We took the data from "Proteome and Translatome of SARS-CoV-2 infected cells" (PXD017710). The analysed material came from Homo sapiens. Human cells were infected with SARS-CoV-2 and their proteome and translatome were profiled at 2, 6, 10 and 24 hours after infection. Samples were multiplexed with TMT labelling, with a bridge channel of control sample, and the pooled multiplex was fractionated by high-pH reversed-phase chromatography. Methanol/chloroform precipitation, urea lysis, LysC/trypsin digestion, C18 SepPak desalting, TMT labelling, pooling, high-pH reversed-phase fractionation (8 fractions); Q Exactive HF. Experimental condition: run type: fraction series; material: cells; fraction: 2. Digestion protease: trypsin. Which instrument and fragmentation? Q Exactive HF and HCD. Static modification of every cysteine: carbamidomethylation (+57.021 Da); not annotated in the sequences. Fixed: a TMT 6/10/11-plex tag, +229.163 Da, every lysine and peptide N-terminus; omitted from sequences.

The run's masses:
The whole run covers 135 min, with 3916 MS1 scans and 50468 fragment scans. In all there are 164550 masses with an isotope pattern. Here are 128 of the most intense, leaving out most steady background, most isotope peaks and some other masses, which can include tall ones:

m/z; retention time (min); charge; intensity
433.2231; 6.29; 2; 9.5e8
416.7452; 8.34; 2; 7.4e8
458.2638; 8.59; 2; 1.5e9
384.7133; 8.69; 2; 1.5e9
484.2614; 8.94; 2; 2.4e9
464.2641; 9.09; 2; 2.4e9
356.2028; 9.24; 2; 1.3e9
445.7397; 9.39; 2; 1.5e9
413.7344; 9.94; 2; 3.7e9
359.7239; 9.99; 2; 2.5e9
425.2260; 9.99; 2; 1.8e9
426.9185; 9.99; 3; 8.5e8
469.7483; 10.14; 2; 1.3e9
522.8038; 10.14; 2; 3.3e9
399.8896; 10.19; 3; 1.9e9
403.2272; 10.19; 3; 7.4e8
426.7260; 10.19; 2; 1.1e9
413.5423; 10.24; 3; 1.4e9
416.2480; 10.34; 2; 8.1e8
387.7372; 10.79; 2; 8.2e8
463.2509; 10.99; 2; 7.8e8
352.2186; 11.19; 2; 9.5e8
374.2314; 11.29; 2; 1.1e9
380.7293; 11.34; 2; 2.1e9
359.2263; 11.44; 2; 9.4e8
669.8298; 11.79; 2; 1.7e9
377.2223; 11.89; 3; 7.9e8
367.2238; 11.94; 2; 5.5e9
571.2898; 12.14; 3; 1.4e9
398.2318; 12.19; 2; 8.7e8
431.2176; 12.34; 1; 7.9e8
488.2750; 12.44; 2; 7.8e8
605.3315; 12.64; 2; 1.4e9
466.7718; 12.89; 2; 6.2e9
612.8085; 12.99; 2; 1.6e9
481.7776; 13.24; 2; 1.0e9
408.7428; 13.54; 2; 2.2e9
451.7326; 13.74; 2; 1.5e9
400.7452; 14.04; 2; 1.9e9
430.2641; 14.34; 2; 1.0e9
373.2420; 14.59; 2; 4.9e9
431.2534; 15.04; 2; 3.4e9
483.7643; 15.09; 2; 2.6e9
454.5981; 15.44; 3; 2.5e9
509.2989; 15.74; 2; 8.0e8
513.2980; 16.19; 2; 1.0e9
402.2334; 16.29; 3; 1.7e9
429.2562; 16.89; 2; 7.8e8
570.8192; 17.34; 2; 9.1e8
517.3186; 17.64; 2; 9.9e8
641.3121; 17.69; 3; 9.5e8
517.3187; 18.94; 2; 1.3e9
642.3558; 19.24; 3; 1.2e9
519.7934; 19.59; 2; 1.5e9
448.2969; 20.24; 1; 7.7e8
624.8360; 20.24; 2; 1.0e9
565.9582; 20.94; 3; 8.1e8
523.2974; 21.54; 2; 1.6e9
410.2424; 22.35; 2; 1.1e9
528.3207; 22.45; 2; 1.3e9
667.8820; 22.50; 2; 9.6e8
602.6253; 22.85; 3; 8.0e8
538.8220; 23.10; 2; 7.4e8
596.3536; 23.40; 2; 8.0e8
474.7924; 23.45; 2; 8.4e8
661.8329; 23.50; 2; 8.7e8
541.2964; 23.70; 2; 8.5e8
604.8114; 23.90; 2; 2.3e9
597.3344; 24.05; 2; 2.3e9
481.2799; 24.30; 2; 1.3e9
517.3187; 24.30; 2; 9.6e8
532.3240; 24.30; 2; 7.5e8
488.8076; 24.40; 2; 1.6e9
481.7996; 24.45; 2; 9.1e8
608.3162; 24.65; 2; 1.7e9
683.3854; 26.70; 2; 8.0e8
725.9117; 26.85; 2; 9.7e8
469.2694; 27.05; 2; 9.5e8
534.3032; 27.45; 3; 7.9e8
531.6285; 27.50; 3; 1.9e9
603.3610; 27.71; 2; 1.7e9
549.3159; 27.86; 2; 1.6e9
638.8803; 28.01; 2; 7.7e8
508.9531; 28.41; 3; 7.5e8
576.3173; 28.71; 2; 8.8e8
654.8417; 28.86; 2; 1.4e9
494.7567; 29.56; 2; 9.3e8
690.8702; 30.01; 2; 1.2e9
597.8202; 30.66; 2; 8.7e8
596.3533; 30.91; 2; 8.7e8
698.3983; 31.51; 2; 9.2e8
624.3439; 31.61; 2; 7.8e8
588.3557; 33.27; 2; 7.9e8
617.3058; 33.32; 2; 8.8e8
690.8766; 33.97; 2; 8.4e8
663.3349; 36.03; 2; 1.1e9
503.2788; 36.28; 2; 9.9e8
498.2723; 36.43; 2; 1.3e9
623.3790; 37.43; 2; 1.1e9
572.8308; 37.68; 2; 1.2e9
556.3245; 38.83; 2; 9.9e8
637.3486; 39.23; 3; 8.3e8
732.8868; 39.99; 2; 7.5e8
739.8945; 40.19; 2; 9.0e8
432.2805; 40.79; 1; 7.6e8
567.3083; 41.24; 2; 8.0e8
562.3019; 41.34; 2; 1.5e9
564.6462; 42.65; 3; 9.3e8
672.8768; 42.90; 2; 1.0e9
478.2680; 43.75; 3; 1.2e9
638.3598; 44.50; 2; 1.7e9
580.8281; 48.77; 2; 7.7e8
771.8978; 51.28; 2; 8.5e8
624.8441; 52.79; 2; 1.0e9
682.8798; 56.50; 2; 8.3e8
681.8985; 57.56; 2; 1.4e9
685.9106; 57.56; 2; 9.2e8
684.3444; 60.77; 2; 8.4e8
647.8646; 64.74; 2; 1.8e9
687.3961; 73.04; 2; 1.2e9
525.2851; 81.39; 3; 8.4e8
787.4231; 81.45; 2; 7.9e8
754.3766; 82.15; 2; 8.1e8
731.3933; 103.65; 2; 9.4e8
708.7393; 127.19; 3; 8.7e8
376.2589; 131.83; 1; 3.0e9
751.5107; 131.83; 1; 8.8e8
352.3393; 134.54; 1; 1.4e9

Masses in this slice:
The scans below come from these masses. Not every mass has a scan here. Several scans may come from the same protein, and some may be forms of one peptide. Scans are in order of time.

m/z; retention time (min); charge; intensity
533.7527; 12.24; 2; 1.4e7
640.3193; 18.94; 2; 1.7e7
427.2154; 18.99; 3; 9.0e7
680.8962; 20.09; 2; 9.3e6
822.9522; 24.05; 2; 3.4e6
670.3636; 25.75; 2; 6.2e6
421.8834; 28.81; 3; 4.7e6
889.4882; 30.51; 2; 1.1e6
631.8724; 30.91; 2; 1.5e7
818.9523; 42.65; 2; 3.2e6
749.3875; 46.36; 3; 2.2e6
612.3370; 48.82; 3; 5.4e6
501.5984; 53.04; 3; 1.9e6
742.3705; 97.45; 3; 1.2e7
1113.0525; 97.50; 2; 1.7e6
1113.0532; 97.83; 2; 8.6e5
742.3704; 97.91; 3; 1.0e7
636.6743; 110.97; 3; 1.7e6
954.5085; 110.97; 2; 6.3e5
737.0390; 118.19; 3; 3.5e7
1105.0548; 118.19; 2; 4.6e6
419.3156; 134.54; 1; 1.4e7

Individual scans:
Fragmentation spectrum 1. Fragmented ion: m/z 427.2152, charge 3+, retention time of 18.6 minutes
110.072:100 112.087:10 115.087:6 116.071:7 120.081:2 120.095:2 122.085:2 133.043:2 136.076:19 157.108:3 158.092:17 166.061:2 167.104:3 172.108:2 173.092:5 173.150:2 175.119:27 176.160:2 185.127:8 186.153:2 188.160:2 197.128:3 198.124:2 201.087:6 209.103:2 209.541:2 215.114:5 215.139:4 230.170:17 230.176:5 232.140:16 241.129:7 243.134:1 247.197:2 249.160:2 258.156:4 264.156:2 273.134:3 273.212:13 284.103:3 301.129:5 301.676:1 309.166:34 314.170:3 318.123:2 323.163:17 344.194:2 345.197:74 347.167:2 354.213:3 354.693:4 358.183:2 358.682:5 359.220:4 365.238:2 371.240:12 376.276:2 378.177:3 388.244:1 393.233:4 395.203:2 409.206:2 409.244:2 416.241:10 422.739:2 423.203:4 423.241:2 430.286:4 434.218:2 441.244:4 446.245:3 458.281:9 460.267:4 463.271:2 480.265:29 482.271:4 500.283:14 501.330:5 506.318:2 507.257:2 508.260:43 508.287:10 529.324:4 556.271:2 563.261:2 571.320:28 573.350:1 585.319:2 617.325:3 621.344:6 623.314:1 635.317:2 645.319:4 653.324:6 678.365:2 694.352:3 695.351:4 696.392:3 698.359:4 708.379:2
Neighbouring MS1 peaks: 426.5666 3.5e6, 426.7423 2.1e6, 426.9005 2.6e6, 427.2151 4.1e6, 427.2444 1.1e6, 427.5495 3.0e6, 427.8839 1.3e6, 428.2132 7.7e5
Assigned peaks:
110.072,Imm-H
345.197,b1
508.260,b2
480.265,a2
571.320,y5-64
175.119,y1
136.076,Imm-Y
158.092,y1-17
323.163,b3^2
230.170,whole tag
500.283,y4-64
371.240,y3-64
112.087,Imm-R-17
201.087,int AE
358.682,b4^2
301.129,int YH
173.092,int AE-28
645.319,b3
258.156,y2-64
215.139,int EL-28
423.203,b5^2
273.134,int YH-28
314.170,int AEL
378.177,y6-17^2
617.325,a3
157.108,y1-18
708.379,y6-64
209.103,int HA
635.317,y5
243.134,int EL
Candidate: DYHAELM(ox)R (prob. 95%)

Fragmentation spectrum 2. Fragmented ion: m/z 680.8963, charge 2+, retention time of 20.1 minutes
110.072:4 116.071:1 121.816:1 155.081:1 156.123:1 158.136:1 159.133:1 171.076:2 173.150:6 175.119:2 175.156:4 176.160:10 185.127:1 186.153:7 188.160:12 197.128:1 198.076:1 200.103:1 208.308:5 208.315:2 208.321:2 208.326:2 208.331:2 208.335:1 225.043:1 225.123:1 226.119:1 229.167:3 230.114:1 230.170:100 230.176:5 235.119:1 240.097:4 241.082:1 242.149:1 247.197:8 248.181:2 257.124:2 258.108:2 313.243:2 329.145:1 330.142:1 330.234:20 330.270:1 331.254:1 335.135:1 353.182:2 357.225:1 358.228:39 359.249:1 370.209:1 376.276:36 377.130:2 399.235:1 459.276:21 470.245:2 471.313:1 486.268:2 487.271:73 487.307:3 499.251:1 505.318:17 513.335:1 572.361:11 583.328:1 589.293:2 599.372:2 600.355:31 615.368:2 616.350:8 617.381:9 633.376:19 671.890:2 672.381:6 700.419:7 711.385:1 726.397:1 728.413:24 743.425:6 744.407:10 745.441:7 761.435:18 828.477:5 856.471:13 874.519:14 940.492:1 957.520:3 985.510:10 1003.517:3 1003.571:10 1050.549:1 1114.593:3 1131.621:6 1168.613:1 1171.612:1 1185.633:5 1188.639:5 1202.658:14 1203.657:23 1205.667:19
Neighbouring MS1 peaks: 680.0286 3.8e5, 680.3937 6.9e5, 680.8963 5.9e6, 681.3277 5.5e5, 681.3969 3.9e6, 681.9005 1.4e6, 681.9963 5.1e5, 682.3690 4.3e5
Assigned peaks:
230.170,whole tag
487.271,b2
358.228,b1
376.276,y1
600.355,b3
728.413,b4
459.276,a2
330.234,a1
633.376,y3
761.435,y4
505.318,y2
874.519,y5
856.471,b5
572.361,a3
744.407,y4-17
985.510,b6
616.350,y3-17
700.419,a4
743.425,y4-18
672.381,precursor-17^2
828.477,a5
240.097,int QE-18
487.307,y2-18
957.520,a6
615.368,y3-18
470.245,b2-17
258.108,int QE
671.890,precursor-18^2
257.124,int QQ
242.149,int IQ
359.249,y1-17
370.209,int IQQ
711.385,b4-17
230.114,int QE-28
499.251,int EIQQ
583.328,b3-17
Candidate: QEIQQEK (prob. 60%) / QELQQEK (prob. 35%)
Leucine and isoleucine cannot be told apart here.

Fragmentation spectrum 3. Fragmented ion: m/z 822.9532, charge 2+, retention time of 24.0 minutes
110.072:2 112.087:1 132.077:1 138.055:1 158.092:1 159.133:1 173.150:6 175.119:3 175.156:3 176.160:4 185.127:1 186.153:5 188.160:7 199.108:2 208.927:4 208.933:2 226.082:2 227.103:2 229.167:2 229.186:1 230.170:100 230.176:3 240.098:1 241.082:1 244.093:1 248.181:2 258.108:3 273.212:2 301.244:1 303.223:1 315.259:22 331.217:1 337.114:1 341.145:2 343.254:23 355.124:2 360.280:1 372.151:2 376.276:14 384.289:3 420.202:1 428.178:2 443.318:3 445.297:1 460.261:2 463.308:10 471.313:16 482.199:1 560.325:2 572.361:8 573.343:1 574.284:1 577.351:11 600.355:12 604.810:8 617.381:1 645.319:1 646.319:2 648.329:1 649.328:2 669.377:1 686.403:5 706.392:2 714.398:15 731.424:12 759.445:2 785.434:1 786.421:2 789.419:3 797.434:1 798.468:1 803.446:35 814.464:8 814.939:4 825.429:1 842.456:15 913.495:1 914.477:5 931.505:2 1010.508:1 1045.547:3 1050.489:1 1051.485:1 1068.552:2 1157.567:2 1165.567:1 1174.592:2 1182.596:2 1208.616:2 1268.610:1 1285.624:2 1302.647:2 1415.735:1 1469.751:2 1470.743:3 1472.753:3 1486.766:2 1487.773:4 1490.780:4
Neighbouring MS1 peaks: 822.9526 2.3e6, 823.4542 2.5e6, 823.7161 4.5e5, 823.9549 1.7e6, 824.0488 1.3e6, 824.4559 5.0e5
Assigned peaks:
230.170,whole tag
803.446,y5
343.254,b1
315.259,a1
471.313,b2
714.398,b4
842.456,b5
376.276,y1
600.355,b3
577.351,y3
463.308,y2
572.361,a3
814.464,a5
686.403,a4
914.477,y6-17
1045.547,y7
443.318,a2
258.108,int QE
341.145,int PEN
706.392,y4
1285.624,y9-17
227.103,int PE
931.505,y6
1068.552,b7
560.325,y3-17
1174.592,y8
372.151,int QEN
226.082,int EN-18
786.421,y5-17
1302.647,y9
1157.567,y8-17
199.108,int PE-28
1182.596,b8
428.178,int PENS
445.297,y2-18
825.429,b5-17
785.434,y5-18
913.495,y6-18
244.093,int EN
1165.567,b8-17
240.098,int QE-18
Candidate: IQENQPENSK (prob. 99%)

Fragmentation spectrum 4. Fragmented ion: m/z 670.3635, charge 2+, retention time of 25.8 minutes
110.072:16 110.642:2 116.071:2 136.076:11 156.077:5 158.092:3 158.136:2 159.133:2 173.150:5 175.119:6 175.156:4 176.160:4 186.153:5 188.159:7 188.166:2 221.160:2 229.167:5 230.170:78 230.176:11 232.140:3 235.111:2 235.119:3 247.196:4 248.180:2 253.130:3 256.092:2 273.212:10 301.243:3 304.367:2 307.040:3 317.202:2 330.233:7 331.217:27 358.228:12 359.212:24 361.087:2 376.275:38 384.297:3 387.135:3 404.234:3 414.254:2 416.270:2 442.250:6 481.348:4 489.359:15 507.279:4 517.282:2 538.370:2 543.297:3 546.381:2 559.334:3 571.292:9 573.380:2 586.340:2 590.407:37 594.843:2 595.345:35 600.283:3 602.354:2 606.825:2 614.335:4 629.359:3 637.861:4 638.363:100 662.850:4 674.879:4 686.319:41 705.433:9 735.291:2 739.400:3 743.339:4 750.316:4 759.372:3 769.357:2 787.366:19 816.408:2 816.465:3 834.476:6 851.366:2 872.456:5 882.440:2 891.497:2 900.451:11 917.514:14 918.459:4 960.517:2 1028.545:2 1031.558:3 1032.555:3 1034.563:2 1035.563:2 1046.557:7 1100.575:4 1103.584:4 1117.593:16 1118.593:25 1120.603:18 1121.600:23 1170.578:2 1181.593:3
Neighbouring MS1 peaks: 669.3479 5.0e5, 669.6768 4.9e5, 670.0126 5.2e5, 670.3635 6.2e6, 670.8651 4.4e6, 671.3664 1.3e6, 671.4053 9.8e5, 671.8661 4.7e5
Assigned peaks:
638.363,precursor-64^2
230.170,whole tag
686.319,b4-64
376.275,y1
590.407,y3
331.217,a1
359.212,b1
787.366,b5-64
489.359,y2
917.514,y6-64
900.451,b6-64
705.433,y4
571.292,b3-64
834.476,y5
442.250,b2-64
750.316,b4
816.465,y5-18
851.366,b5
573.380,y3-17
Candidate: EM(ox)EDTIK (prob. 99%)

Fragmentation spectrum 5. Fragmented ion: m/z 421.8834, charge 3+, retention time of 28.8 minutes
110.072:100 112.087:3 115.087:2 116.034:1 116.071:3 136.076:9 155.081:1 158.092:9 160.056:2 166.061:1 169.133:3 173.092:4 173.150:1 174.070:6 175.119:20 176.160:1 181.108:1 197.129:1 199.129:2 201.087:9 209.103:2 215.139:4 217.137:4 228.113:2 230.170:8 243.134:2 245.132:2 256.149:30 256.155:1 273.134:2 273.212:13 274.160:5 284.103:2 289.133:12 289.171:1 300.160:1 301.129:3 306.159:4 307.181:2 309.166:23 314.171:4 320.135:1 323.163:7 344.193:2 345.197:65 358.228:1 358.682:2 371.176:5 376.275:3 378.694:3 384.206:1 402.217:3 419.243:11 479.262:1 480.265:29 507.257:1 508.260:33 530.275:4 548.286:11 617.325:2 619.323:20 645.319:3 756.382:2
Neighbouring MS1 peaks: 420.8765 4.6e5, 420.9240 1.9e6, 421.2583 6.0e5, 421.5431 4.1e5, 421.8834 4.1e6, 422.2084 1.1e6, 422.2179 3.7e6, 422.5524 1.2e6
Relative to scan 1, this peptide measures about 16.00 Da lighter. Shared peaks include that scan's b1, b2, b3, b3^2, b4^2 and y1. Shifted by that mass: that scan's y5 to 619.323.
Assigned peaks:
110.072,Imm-H
345.197,b1
508.260,b2
480.265,a2
175.119,y1
619.323,y5
289.133,y2-17
548.286,y4
419.243,y3
136.076,Imm-Y
201.087,int AE
158.092,y1-17
230.170,whole tag
323.163,b3^2
314.171,int AEL
306.159,y2
530.275,y4-18
217.137,int LM-28
215.139,int EL-28
173.092,int AE-28
402.217,y3-17
301.129,int YH
112.087,Imm-R-17
645.319,b3
378.694,y6^2
243.134,int EL
273.134,int YH-28
617.325,a3
209.103,int HA
358.682,b4^2
245.132,int LM
756.382,y6
181.108,int HA-28
Candidate: DYHAELMR (prob. 99%)

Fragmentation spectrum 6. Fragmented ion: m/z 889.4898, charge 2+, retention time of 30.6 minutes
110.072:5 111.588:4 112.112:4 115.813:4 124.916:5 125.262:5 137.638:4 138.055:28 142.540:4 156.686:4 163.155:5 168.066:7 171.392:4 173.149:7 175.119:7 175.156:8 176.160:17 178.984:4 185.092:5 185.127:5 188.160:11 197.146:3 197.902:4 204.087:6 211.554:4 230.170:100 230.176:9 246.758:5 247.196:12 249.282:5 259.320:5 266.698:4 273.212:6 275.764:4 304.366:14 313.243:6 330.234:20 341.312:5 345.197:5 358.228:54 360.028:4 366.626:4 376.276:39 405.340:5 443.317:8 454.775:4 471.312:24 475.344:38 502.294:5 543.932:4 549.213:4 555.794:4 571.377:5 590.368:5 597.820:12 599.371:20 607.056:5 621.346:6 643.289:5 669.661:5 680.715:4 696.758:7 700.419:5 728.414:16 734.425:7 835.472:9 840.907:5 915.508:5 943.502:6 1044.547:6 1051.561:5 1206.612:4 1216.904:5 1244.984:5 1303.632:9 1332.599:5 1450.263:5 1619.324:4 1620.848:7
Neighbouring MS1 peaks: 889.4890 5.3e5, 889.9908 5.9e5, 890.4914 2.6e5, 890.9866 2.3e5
Assigned peaks:
230.170,whole tag
358.228,b1
376.276,y1
475.344,y2
471.312,b2
599.371,b3
330.234,a1
728.414,b4
835.472,y6
1303.632,b10
443.317,a2
734.425,y5
1044.547,b7
943.502,b6
700.419,a4
590.368,y3
915.508,a6
571.377,a3
Candidate: QLQESQTSGDVK (prob. 99%)

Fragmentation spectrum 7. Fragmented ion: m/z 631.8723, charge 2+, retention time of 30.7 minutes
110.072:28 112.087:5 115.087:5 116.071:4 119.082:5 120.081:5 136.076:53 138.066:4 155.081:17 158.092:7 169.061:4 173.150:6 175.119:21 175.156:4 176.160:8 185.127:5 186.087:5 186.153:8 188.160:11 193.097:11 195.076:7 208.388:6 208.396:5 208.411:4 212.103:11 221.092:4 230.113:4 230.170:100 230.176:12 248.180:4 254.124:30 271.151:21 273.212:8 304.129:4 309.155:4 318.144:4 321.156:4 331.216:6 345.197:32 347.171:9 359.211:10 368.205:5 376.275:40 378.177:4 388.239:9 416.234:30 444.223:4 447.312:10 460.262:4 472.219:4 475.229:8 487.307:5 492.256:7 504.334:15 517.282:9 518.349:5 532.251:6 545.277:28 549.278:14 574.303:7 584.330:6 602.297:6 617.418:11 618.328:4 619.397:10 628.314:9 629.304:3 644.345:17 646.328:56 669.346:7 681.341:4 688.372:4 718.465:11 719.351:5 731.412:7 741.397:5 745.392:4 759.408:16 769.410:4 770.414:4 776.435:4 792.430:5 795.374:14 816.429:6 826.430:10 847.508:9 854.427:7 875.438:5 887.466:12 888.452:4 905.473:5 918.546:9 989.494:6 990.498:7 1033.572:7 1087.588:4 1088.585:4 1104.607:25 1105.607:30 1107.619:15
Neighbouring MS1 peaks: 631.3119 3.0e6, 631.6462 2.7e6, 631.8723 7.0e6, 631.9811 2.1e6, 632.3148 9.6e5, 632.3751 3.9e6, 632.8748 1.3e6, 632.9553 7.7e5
Assigned peaks:
230.170,whole tag
646.328,b4
376.275,y1
345.197,b1
416.234,b2
545.277,b3
759.408,b5
504.334,y2
887.466,b6
718.465,y4
617.418,y3
918.546,y6
847.508,y5
628.314,b4-18
517.282,a3
388.239,a2
731.412,a5
487.307,y2-17
741.397,b5-18
618.328,a4
Candidate: DAETLQK (prob. 99%)

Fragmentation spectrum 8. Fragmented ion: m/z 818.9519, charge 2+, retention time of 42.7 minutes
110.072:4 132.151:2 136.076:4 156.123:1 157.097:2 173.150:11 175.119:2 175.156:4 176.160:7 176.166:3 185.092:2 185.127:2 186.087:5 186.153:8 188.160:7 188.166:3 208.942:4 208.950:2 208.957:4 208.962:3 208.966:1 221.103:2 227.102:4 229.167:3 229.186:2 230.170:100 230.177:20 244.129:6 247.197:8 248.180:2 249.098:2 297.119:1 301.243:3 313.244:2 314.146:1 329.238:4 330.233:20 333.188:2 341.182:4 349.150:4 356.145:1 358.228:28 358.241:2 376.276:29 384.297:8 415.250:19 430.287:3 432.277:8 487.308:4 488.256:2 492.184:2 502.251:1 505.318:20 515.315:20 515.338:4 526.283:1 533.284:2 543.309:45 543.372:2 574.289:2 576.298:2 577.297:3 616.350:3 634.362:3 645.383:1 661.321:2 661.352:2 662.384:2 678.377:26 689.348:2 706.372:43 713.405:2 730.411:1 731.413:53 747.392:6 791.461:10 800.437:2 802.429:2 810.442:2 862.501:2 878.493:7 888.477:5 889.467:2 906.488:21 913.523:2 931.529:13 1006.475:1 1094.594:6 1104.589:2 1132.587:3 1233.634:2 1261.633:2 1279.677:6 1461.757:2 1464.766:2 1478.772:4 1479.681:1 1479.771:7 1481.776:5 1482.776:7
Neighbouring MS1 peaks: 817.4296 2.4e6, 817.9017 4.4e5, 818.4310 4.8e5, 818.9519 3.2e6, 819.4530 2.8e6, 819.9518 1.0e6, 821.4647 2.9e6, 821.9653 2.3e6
Assigned peaks:
230.170,whole tag
731.413,y4
543.309,b3
706.372,b4
376.276,y1
358.228,b1
678.377,a4
906.488,b6
330.233,a1
515.315,a3
505.318,y2
415.250,b2
931.529,y6
878.493,a6
1094.594,y7
1279.677,y9
186.087,int GQ
888.477,b6-18
349.150,int GQY
136.076,Imm-Y
487.308,y2-18
227.102,int PE
1132.587,b8
634.362,y3
616.350,y3-18
689.348,b4-17
713.405,y4-18
1261.633,b9
889.467,b6-17
1104.589,a8
802.429,b5-17
800.437,y5-18
1233.634,a9
810.442,precursor-17^2
185.092,int SP
157.097,int SP-28
913.523,y6-18
356.145,int PEE
526.283,b3-17
Candidate: QGQYLSPEEK (prob. 99%)

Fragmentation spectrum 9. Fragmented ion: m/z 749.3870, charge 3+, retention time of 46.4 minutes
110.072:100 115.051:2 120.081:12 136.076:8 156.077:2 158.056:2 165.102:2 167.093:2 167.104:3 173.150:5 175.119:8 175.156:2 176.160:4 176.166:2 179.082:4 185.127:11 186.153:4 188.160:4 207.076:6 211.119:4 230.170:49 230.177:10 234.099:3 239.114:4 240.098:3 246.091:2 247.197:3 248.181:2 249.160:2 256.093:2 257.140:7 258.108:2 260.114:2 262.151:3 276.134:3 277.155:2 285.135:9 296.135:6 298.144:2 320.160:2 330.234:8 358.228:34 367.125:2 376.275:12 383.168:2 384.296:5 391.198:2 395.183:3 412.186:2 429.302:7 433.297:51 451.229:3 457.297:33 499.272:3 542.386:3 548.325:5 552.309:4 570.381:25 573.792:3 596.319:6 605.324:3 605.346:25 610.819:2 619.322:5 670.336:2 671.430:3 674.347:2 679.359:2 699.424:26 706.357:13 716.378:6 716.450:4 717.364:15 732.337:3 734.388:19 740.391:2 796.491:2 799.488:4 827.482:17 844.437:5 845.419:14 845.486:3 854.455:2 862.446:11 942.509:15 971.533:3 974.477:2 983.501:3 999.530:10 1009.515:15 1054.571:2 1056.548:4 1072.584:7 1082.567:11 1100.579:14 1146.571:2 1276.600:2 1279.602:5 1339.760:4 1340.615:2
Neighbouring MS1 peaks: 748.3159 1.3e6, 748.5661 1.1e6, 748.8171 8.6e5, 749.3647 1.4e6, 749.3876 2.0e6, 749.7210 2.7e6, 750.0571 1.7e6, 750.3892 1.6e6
Assigned peaks:
110.072,Imm-H
433.297,y2
230.170,whole tag
358.228,b1
457.297,b2
699.424,b4
605.346,y4
570.381,b3
734.388,y5
827.482,b5
1009.515,y7
717.364,y5-17
942.509,b6
845.419,y6-17
1100.579,b8
120.081,Imm-F
376.275,y1
862.446,y6
1082.567,b8-18
999.530,b7
285.135,int HF
330.234,a1
429.302,a2
257.140,int HF-28
1072.584,a8
716.378,y5-18
296.135,int GTH
844.437,y6-18
619.322,b9^2
548.325,y3
211.119,int TH-28
239.114,int TH
799.488,a5
240.098,int EQ-18
671.430,a4
573.792,y8^2
542.386,a3
971.533,a7
276.134,int FQ
258.108,int EQ
1146.571,y8
Candidate: QVIEQN(deam)GTHFQEGDGK (prob. 99%)

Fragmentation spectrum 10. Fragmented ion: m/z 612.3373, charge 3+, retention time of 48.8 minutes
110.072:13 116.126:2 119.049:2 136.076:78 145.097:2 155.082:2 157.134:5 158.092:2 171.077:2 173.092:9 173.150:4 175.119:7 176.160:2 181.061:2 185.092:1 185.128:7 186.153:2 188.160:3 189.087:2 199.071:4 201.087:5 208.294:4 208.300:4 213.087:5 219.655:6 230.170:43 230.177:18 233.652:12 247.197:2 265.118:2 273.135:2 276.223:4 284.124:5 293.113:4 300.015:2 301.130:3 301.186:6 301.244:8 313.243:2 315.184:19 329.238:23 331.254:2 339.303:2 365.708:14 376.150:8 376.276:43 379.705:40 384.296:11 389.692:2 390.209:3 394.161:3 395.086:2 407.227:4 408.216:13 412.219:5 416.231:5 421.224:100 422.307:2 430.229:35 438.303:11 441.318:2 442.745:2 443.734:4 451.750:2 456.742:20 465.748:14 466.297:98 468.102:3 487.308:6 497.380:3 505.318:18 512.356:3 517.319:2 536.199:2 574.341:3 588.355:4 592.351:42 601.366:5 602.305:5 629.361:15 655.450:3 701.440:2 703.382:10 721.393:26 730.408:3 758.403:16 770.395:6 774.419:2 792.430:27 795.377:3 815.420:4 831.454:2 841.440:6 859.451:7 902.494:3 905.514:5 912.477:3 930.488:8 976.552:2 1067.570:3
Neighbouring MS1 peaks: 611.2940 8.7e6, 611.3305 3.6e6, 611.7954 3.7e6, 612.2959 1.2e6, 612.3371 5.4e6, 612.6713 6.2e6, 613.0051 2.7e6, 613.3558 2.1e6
Assigned peaks:
421.224,b5-18^2
466.297,b2
136.076,Imm-Y
230.170,whole tag
376.276,y1
592.351,y3
379.705,b4^2
430.229,b5^2
792.430,y5
721.393,y4
329.238,b1
456.742,b6-18^2
315.184,b3^2
505.318,y2
758.403,b4
629.361,b3
465.748,b6^2
110.072,Imm-H
233.652,b2^2
438.303,a2
703.382,y4-18
173.092,int TA
376.150,int YET-18
930.488,b6
301.244,a1
859.451,b5
185.128,int AL
841.440,b5-18
487.308,y2-18
201.087,int AE
905.514,y6
601.366,a3
157.134,int AL-28
293.113,int YE
394.161,int YET
912.477,b6-18
574.341,y3-18
730.408,a4
902.494,a6
301.130,int HY
145.097,int TA-28
155.082,int TA-18
976.552,y7
774.419,y5-18
265.118,int YE-28
273.135,int HY-28
831.454,a5
Candidate: VHYETALAESEK (prob. 99%)

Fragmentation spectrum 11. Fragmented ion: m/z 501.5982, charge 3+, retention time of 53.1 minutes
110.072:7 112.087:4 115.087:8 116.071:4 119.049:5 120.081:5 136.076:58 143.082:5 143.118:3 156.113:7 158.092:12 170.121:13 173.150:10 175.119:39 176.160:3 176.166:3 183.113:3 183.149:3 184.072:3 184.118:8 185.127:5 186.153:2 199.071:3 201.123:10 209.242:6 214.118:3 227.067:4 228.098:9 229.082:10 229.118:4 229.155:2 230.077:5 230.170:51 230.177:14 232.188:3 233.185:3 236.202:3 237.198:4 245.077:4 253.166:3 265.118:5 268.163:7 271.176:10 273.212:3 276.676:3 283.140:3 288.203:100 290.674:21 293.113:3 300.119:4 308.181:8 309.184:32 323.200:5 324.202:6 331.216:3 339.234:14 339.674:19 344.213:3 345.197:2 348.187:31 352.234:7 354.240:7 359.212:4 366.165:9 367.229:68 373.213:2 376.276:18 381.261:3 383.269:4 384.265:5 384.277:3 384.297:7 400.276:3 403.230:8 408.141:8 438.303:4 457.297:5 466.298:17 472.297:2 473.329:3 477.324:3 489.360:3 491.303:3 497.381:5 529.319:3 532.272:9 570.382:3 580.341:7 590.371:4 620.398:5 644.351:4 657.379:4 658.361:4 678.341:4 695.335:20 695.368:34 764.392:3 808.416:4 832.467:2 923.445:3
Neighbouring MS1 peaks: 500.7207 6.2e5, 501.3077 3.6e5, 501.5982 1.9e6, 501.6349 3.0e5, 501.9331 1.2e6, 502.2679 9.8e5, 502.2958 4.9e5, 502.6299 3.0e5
Assigned peaks:
288.203,y2
367.229,b1
136.076,Imm-Y
230.170,whole tag
175.119,y1
695.368,b4
348.187,b4^2
290.674,b3^2
695.335,y5
339.674,b4-17^2
466.298,b2
339.234,a1
158.092,y1-17
201.123,int DL-28
271.176,y2-17
532.272,y4
184.118,b1^2
408.141,int YED
403.230,y3
580.341,b3
110.072,Imm-H
230.077,int ND
265.118,int YE-28
678.341,b4-17
245.077,int ED
227.067,int ED-18
229.118,int DL
438.303,a2
112.087,Imm-R-17
808.416,y6
214.118,int VN
293.113,int YE
923.445,y7
Candidate: HVNDLYEDLR (prob. 99%)

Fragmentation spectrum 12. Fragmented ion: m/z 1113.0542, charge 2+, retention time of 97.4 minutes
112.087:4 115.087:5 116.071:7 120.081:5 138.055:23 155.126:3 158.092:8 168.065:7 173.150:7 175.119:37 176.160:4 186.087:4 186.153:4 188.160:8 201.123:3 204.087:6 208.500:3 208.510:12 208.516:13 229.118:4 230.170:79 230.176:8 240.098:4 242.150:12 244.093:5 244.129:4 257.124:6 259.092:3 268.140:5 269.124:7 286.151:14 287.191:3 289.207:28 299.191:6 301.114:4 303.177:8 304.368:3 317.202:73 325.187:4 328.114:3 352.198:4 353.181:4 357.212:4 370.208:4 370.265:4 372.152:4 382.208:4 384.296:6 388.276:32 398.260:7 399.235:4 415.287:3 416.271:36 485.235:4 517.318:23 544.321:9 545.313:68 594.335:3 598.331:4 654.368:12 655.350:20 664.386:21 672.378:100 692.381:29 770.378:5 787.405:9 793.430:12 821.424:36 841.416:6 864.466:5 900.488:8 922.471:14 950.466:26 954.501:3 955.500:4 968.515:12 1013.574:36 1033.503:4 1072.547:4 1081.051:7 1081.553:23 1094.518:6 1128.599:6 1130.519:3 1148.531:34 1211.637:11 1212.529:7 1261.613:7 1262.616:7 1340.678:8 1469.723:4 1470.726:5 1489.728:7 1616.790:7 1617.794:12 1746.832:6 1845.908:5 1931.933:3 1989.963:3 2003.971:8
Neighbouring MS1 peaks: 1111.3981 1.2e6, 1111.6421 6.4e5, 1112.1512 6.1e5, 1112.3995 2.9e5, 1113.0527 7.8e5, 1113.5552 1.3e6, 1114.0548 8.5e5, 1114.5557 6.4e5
Assigned peaks:
672.378,y6
230.170,whole tag
317.202,b1
545.313,b3
175.119,y1
821.424,b5
416.271,b2
1013.574,y9
1148.531,b8-64
388.276,a2
692.381,b4
289.207,a1
950.466,b6
517.318,a3
664.386,a4
655.350,y6-17
286.151,y2-17
922.471,a6
1617.794,b12-64
242.150,int LQ
793.430,a5
1211.637,y11-64
544.321,y5
787.405,y7
900.488,y8
158.092,y1-17
303.177,y2
1340.678,y12-64
1212.529,b8
1262.616,b9-64 M+1
1081.051,precursor-64^2
1616.790,y14-64
1261.613,b9-64
1489.728,b11-64
398.260,b2-18
257.124,int QGA
1128.599,y10
770.378,y7-17
1470.726,y13-64 M+1
120.081,Imm-F
244.093,int DQ
229.118,int VE
1033.503,b7-64
301.114,int DQG
112.087,Imm-R-17
399.235,y3-17
1469.723,y13-64
370.208,int QGAL
186.087,int QG
372.152,int DQGA
259.092,int EE
201.123,int VE-28
Candidate: SVEFEEM(ox)DILDQGALQR (prob. 99%)

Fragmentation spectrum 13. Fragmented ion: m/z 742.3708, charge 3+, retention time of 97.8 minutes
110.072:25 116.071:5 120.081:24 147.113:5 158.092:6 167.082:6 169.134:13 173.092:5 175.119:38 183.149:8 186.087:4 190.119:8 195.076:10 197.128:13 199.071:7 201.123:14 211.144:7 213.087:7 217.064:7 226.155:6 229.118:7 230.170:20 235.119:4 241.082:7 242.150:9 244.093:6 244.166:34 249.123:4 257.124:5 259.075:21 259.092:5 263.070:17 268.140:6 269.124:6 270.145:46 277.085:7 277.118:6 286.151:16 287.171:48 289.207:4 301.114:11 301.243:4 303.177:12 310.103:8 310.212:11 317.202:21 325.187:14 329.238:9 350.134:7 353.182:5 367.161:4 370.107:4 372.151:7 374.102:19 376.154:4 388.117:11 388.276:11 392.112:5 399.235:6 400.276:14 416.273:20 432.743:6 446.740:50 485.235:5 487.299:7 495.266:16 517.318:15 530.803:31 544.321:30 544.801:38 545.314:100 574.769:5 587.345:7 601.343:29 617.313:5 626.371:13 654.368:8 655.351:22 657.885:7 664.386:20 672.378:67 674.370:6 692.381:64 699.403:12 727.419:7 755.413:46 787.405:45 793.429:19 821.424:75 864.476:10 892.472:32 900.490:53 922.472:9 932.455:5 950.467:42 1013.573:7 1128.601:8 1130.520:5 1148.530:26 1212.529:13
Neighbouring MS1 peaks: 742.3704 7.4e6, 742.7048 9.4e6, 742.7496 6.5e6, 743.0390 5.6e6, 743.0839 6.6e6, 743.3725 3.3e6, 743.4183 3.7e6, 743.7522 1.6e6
The same neutral mass as scan 12, in a different charge state and at about the same time. Recurring here: that scan's y1, y2, y5, y6, y7, y8, y9 and y10.
Assigned peaks:
545.314,b3
821.424,b5
672.378,y6
692.381,b4
900.490,y8
787.405,y7
950.467,b6
175.119,y1
544.321,y5
1148.530,b8-64
120.081,Imm-F
655.351,y6-17
317.202,b1
259.075,int EM(ox)-18
416.273,b2
230.170,whole tag
664.386,a4
374.102,int EM(ox)D-18
793.429,a5
263.070,int M(ox)D
286.151,y2-17
517.318,a3
201.123,int VE-28
1212.529,b8
303.177,y2
388.276,a2
301.114,int DQG
242.150,int LQ
922.472,a6
1128.601,y10
277.085,int EM(ox)
372.151,int DQGA
487.299,y4
1013.573,y9
229.118,int VE
241.082,int EE-18
277.118,int EF
158.092,y1-17
674.370,b4-18
399.235,y3-17
244.093,int DQ
259.092,int EE
932.455,b6-18
257.124,int QGA
392.112,int EM(ox)D
376.154,int M(ox)DI
289.207,a1
186.087,int QG
249.123,int EF-28
Candidate: SVEFEEM(ox)DILDQGALQR (prob. 99%)

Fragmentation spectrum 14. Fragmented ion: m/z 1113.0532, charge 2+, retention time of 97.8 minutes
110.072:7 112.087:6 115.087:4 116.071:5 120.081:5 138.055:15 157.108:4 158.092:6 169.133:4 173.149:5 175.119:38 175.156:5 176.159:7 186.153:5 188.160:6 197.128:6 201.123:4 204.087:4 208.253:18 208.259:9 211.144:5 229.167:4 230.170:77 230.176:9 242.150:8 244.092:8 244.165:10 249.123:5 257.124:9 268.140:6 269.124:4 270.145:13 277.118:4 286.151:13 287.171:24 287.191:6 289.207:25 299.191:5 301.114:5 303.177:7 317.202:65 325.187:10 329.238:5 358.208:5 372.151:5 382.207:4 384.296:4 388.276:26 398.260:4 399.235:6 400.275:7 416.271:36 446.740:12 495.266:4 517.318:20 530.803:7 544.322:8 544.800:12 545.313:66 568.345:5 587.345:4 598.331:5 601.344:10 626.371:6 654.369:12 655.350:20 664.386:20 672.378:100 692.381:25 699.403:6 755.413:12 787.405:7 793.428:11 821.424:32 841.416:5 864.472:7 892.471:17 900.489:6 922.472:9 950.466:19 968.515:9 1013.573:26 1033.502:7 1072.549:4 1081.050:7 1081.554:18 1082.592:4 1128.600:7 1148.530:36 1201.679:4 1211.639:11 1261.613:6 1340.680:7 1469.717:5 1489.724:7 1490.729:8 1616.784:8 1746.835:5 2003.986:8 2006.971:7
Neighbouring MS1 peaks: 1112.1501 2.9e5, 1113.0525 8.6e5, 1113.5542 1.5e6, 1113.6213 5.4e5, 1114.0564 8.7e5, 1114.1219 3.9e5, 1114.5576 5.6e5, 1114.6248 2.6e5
Same neutral mass as scan 13, at another charge and at about the same time. The peaks in common include scan 13's y1, y2, y5, y6, y7, y8, y9 and y10.
Assigned peaks:
672.378,y6
230.170,whole tag
545.313,b3
317.202,b1
175.119,y1
1148.530,b8-64
416.271,b2
821.424,b5
388.276,a2
1013.573,y9
289.207,a1
692.381,b4
655.350,y6-17
517.318,a3
664.386,a4
950.466,b6
1081.554,precursor-64^2 M+1
286.151,y2-17
1211.639,y11-64
793.428,a5
922.472,a6
257.124,int QGA
1616.784,y14-64
242.150,int LQ
544.322,y5
244.092,int DQ
1490.729,b11-64 M+1
787.405,y7
303.177,y2
1128.600,y10
1081.050,precursor-64^2
1489.724,b11-64
1340.680,y12-64
1033.502,b7-64
1261.613,b9-64
158.092,y1-17
112.087,Imm-R-17
399.235,y3-17
900.489,y8
301.114,int DQG
372.151,int DQGA
120.081,Imm-F
249.123,int EF-28
1469.717,y13-64
157.108,y1-18
398.260,b2-18
277.118,int EF
Candidate: SVEFEEM(ox)DILDQGALQR (prob. 99%)

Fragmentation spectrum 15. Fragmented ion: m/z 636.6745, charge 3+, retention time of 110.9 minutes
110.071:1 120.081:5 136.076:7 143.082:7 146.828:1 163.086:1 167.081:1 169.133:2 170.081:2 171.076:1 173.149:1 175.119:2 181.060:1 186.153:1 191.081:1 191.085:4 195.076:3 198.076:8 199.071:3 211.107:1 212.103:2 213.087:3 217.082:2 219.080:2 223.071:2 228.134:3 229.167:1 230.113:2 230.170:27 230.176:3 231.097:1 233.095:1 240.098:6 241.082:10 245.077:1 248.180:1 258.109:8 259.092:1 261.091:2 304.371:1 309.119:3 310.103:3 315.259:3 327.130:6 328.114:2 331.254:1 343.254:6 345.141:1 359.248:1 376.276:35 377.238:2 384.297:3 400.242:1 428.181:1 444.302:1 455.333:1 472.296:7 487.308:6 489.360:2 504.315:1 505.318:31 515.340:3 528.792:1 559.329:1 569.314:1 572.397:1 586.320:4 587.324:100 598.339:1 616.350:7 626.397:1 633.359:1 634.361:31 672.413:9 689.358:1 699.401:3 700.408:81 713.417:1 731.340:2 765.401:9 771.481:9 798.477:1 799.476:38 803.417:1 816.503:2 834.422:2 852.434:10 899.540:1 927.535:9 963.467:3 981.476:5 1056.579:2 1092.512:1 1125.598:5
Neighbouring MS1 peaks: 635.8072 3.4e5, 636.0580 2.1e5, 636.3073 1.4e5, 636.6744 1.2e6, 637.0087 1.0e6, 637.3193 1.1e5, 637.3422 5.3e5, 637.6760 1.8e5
Assigned peaks:
587.324,b3
700.408,b4
799.476,b5
376.276,y1
634.361,y3
505.318,y2
230.170,whole tag
852.434,y5
241.082,int EE-18
765.401,y4
771.481,a5
927.535,b6
672.413,a4
258.109,int QE
616.350,y3-18
472.296,b2
240.098,int QE-18
343.254,b1
327.130,int QES-18
487.308,y2-18
1125.598,b8-18
981.476,y6
191.085,int SM-28
228.134,int VQ
199.071,int ES-18
315.259,a1
963.467,y6-18
1056.579,b7
261.091,int ME
230.113,int QE-28
219.080,int SM
834.422,y5-18
217.082,int ES
345.141,int QES
1092.512,y7-17
233.095,int ME-28
899.540,a6
245.077,int ED
359.248,y1-17
569.314,b3-18
559.329,a3
259.092,int EE
444.302,a2
231.097,int EE-28
Candidate: LEDLVQESMEEK (prob. 99%)

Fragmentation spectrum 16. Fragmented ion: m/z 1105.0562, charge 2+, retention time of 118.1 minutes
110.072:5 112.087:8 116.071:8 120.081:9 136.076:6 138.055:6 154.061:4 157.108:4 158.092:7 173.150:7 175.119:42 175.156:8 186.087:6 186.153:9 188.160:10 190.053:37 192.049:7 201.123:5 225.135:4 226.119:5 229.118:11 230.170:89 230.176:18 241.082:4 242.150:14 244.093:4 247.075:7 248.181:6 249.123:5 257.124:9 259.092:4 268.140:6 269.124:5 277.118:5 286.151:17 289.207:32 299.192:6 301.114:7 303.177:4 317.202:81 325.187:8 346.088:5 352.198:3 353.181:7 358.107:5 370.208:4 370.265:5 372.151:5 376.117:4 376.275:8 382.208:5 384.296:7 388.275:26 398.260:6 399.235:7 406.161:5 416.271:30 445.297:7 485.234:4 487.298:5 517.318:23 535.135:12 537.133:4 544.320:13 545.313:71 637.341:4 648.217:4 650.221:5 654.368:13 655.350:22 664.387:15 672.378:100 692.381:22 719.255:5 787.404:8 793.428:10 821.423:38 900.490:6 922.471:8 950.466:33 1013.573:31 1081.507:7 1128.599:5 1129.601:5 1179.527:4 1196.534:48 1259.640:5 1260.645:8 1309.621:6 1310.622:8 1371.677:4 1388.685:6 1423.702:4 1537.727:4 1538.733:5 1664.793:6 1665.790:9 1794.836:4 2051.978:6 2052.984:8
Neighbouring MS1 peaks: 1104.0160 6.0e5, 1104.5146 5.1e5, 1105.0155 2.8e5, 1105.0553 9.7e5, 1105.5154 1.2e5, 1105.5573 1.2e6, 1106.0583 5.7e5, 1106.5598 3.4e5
Relative to scan 13, this peptide measures about 15.99 Da lighter. Shared peaks include that scan's y2, y4, y5, y6, y7, y8, y9 and y10. Shifted by that mass: scan 13's b8 to 1196.534.
Assigned peaks:
672.378,y6
230.170,whole tag
317.202,b1
545.313,b3
1196.534,b8
175.119,y1
821.423,b5
950.466,b6
289.207,a1
1013.573,y9
416.271,b2
388.275,a2
517.318,a3
692.381,b4
655.350,y6-17
286.151,y2-17
664.387,a4
242.150,int LQ
544.320,y5
229.118,int VE
793.428,a5
120.081,Imm-F
257.124,int QGA
1665.790,b12
922.471,a6
112.087,Imm-R-17
787.404,y7
1310.622,b9 M+1
1260.645,y11 M+1
1081.507,b7
399.235,y3-17
301.114,int DQG
247.075,int MD
158.092,y1-17
1309.621,b9
1664.793,y14
398.260,b2-18
900.490,y8
1388.685,y12
186.087,int QG
277.118,int EF
358.107,int EMD-18
487.298,y4
1129.601,y10 M+1
1259.640,y11
406.161,int EFE
372.151,int DQGA
1538.733,b11 M+1
249.123,int EF-28
201.123,int VE-28
1128.599,y10
370.208,int QGAL
244.093,int DQ
259.092,int EE
1537.727,b11
303.177,y2
241.082,int EE-18
157.108,y1-18
376.117,int EMD
Candidate: SVEFEEMDILDQGALQR (prob. 99%)

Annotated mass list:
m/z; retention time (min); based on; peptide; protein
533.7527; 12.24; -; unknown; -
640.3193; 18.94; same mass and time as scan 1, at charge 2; DYHAELM(ox)R; DST
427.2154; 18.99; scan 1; DYHAELM(ox)R; DST
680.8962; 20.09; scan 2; QEIQQEK (I or L uncertain); DST (or a close relative)
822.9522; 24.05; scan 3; IQENQPENSK; DST
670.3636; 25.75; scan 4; EM(ox)EDTIK; DST
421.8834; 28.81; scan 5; DYHAELMR; DST
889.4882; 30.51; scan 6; QLQESQTSGDVK; DST
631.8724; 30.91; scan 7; DAETLQK; DST (or a close relative)
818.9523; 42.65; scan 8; QGQYLSPEEK; DST
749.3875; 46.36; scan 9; QVIEQN(deam)GTHFQEGDGK; DST
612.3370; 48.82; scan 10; VHYETALAESEK; DST
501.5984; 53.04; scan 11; HVNDLYEDLR; DST
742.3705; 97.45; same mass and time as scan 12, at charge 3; SVEFEEM(ox)DILDQGALQR; GALE
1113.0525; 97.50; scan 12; SVEFEEM(ox)DILDQGALQR; GALE
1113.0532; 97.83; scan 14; SVEFEEM(ox)DILDQGALQR; GALE
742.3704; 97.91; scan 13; SVEFEEM(ox)DILDQGALQR; GALE
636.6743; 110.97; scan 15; LEDLVQESMEEK; DST
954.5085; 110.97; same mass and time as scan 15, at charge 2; LEDLVQESMEEK; DST
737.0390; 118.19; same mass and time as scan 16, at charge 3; SVEFEEMDILDQGALQR; GALE
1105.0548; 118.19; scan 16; SVEFEEMDILDQGALQR; GALE
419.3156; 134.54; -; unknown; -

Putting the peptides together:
- Scans 1, 2, 3, 4, 5, 6, 7, 8, 9, 10, 11 and 15: 11 peptides of Dystonin (DST, Q03001). These scans cover residues 55-64, 739-746, 843-854, 1316-1325, 1535-1546, 3802-3817, 3881-3890, 3902-3913, 4355-4361, 4784-4790 and 5203-5209 of its 7570 residues. 2 of the peptides could also come from a close relative.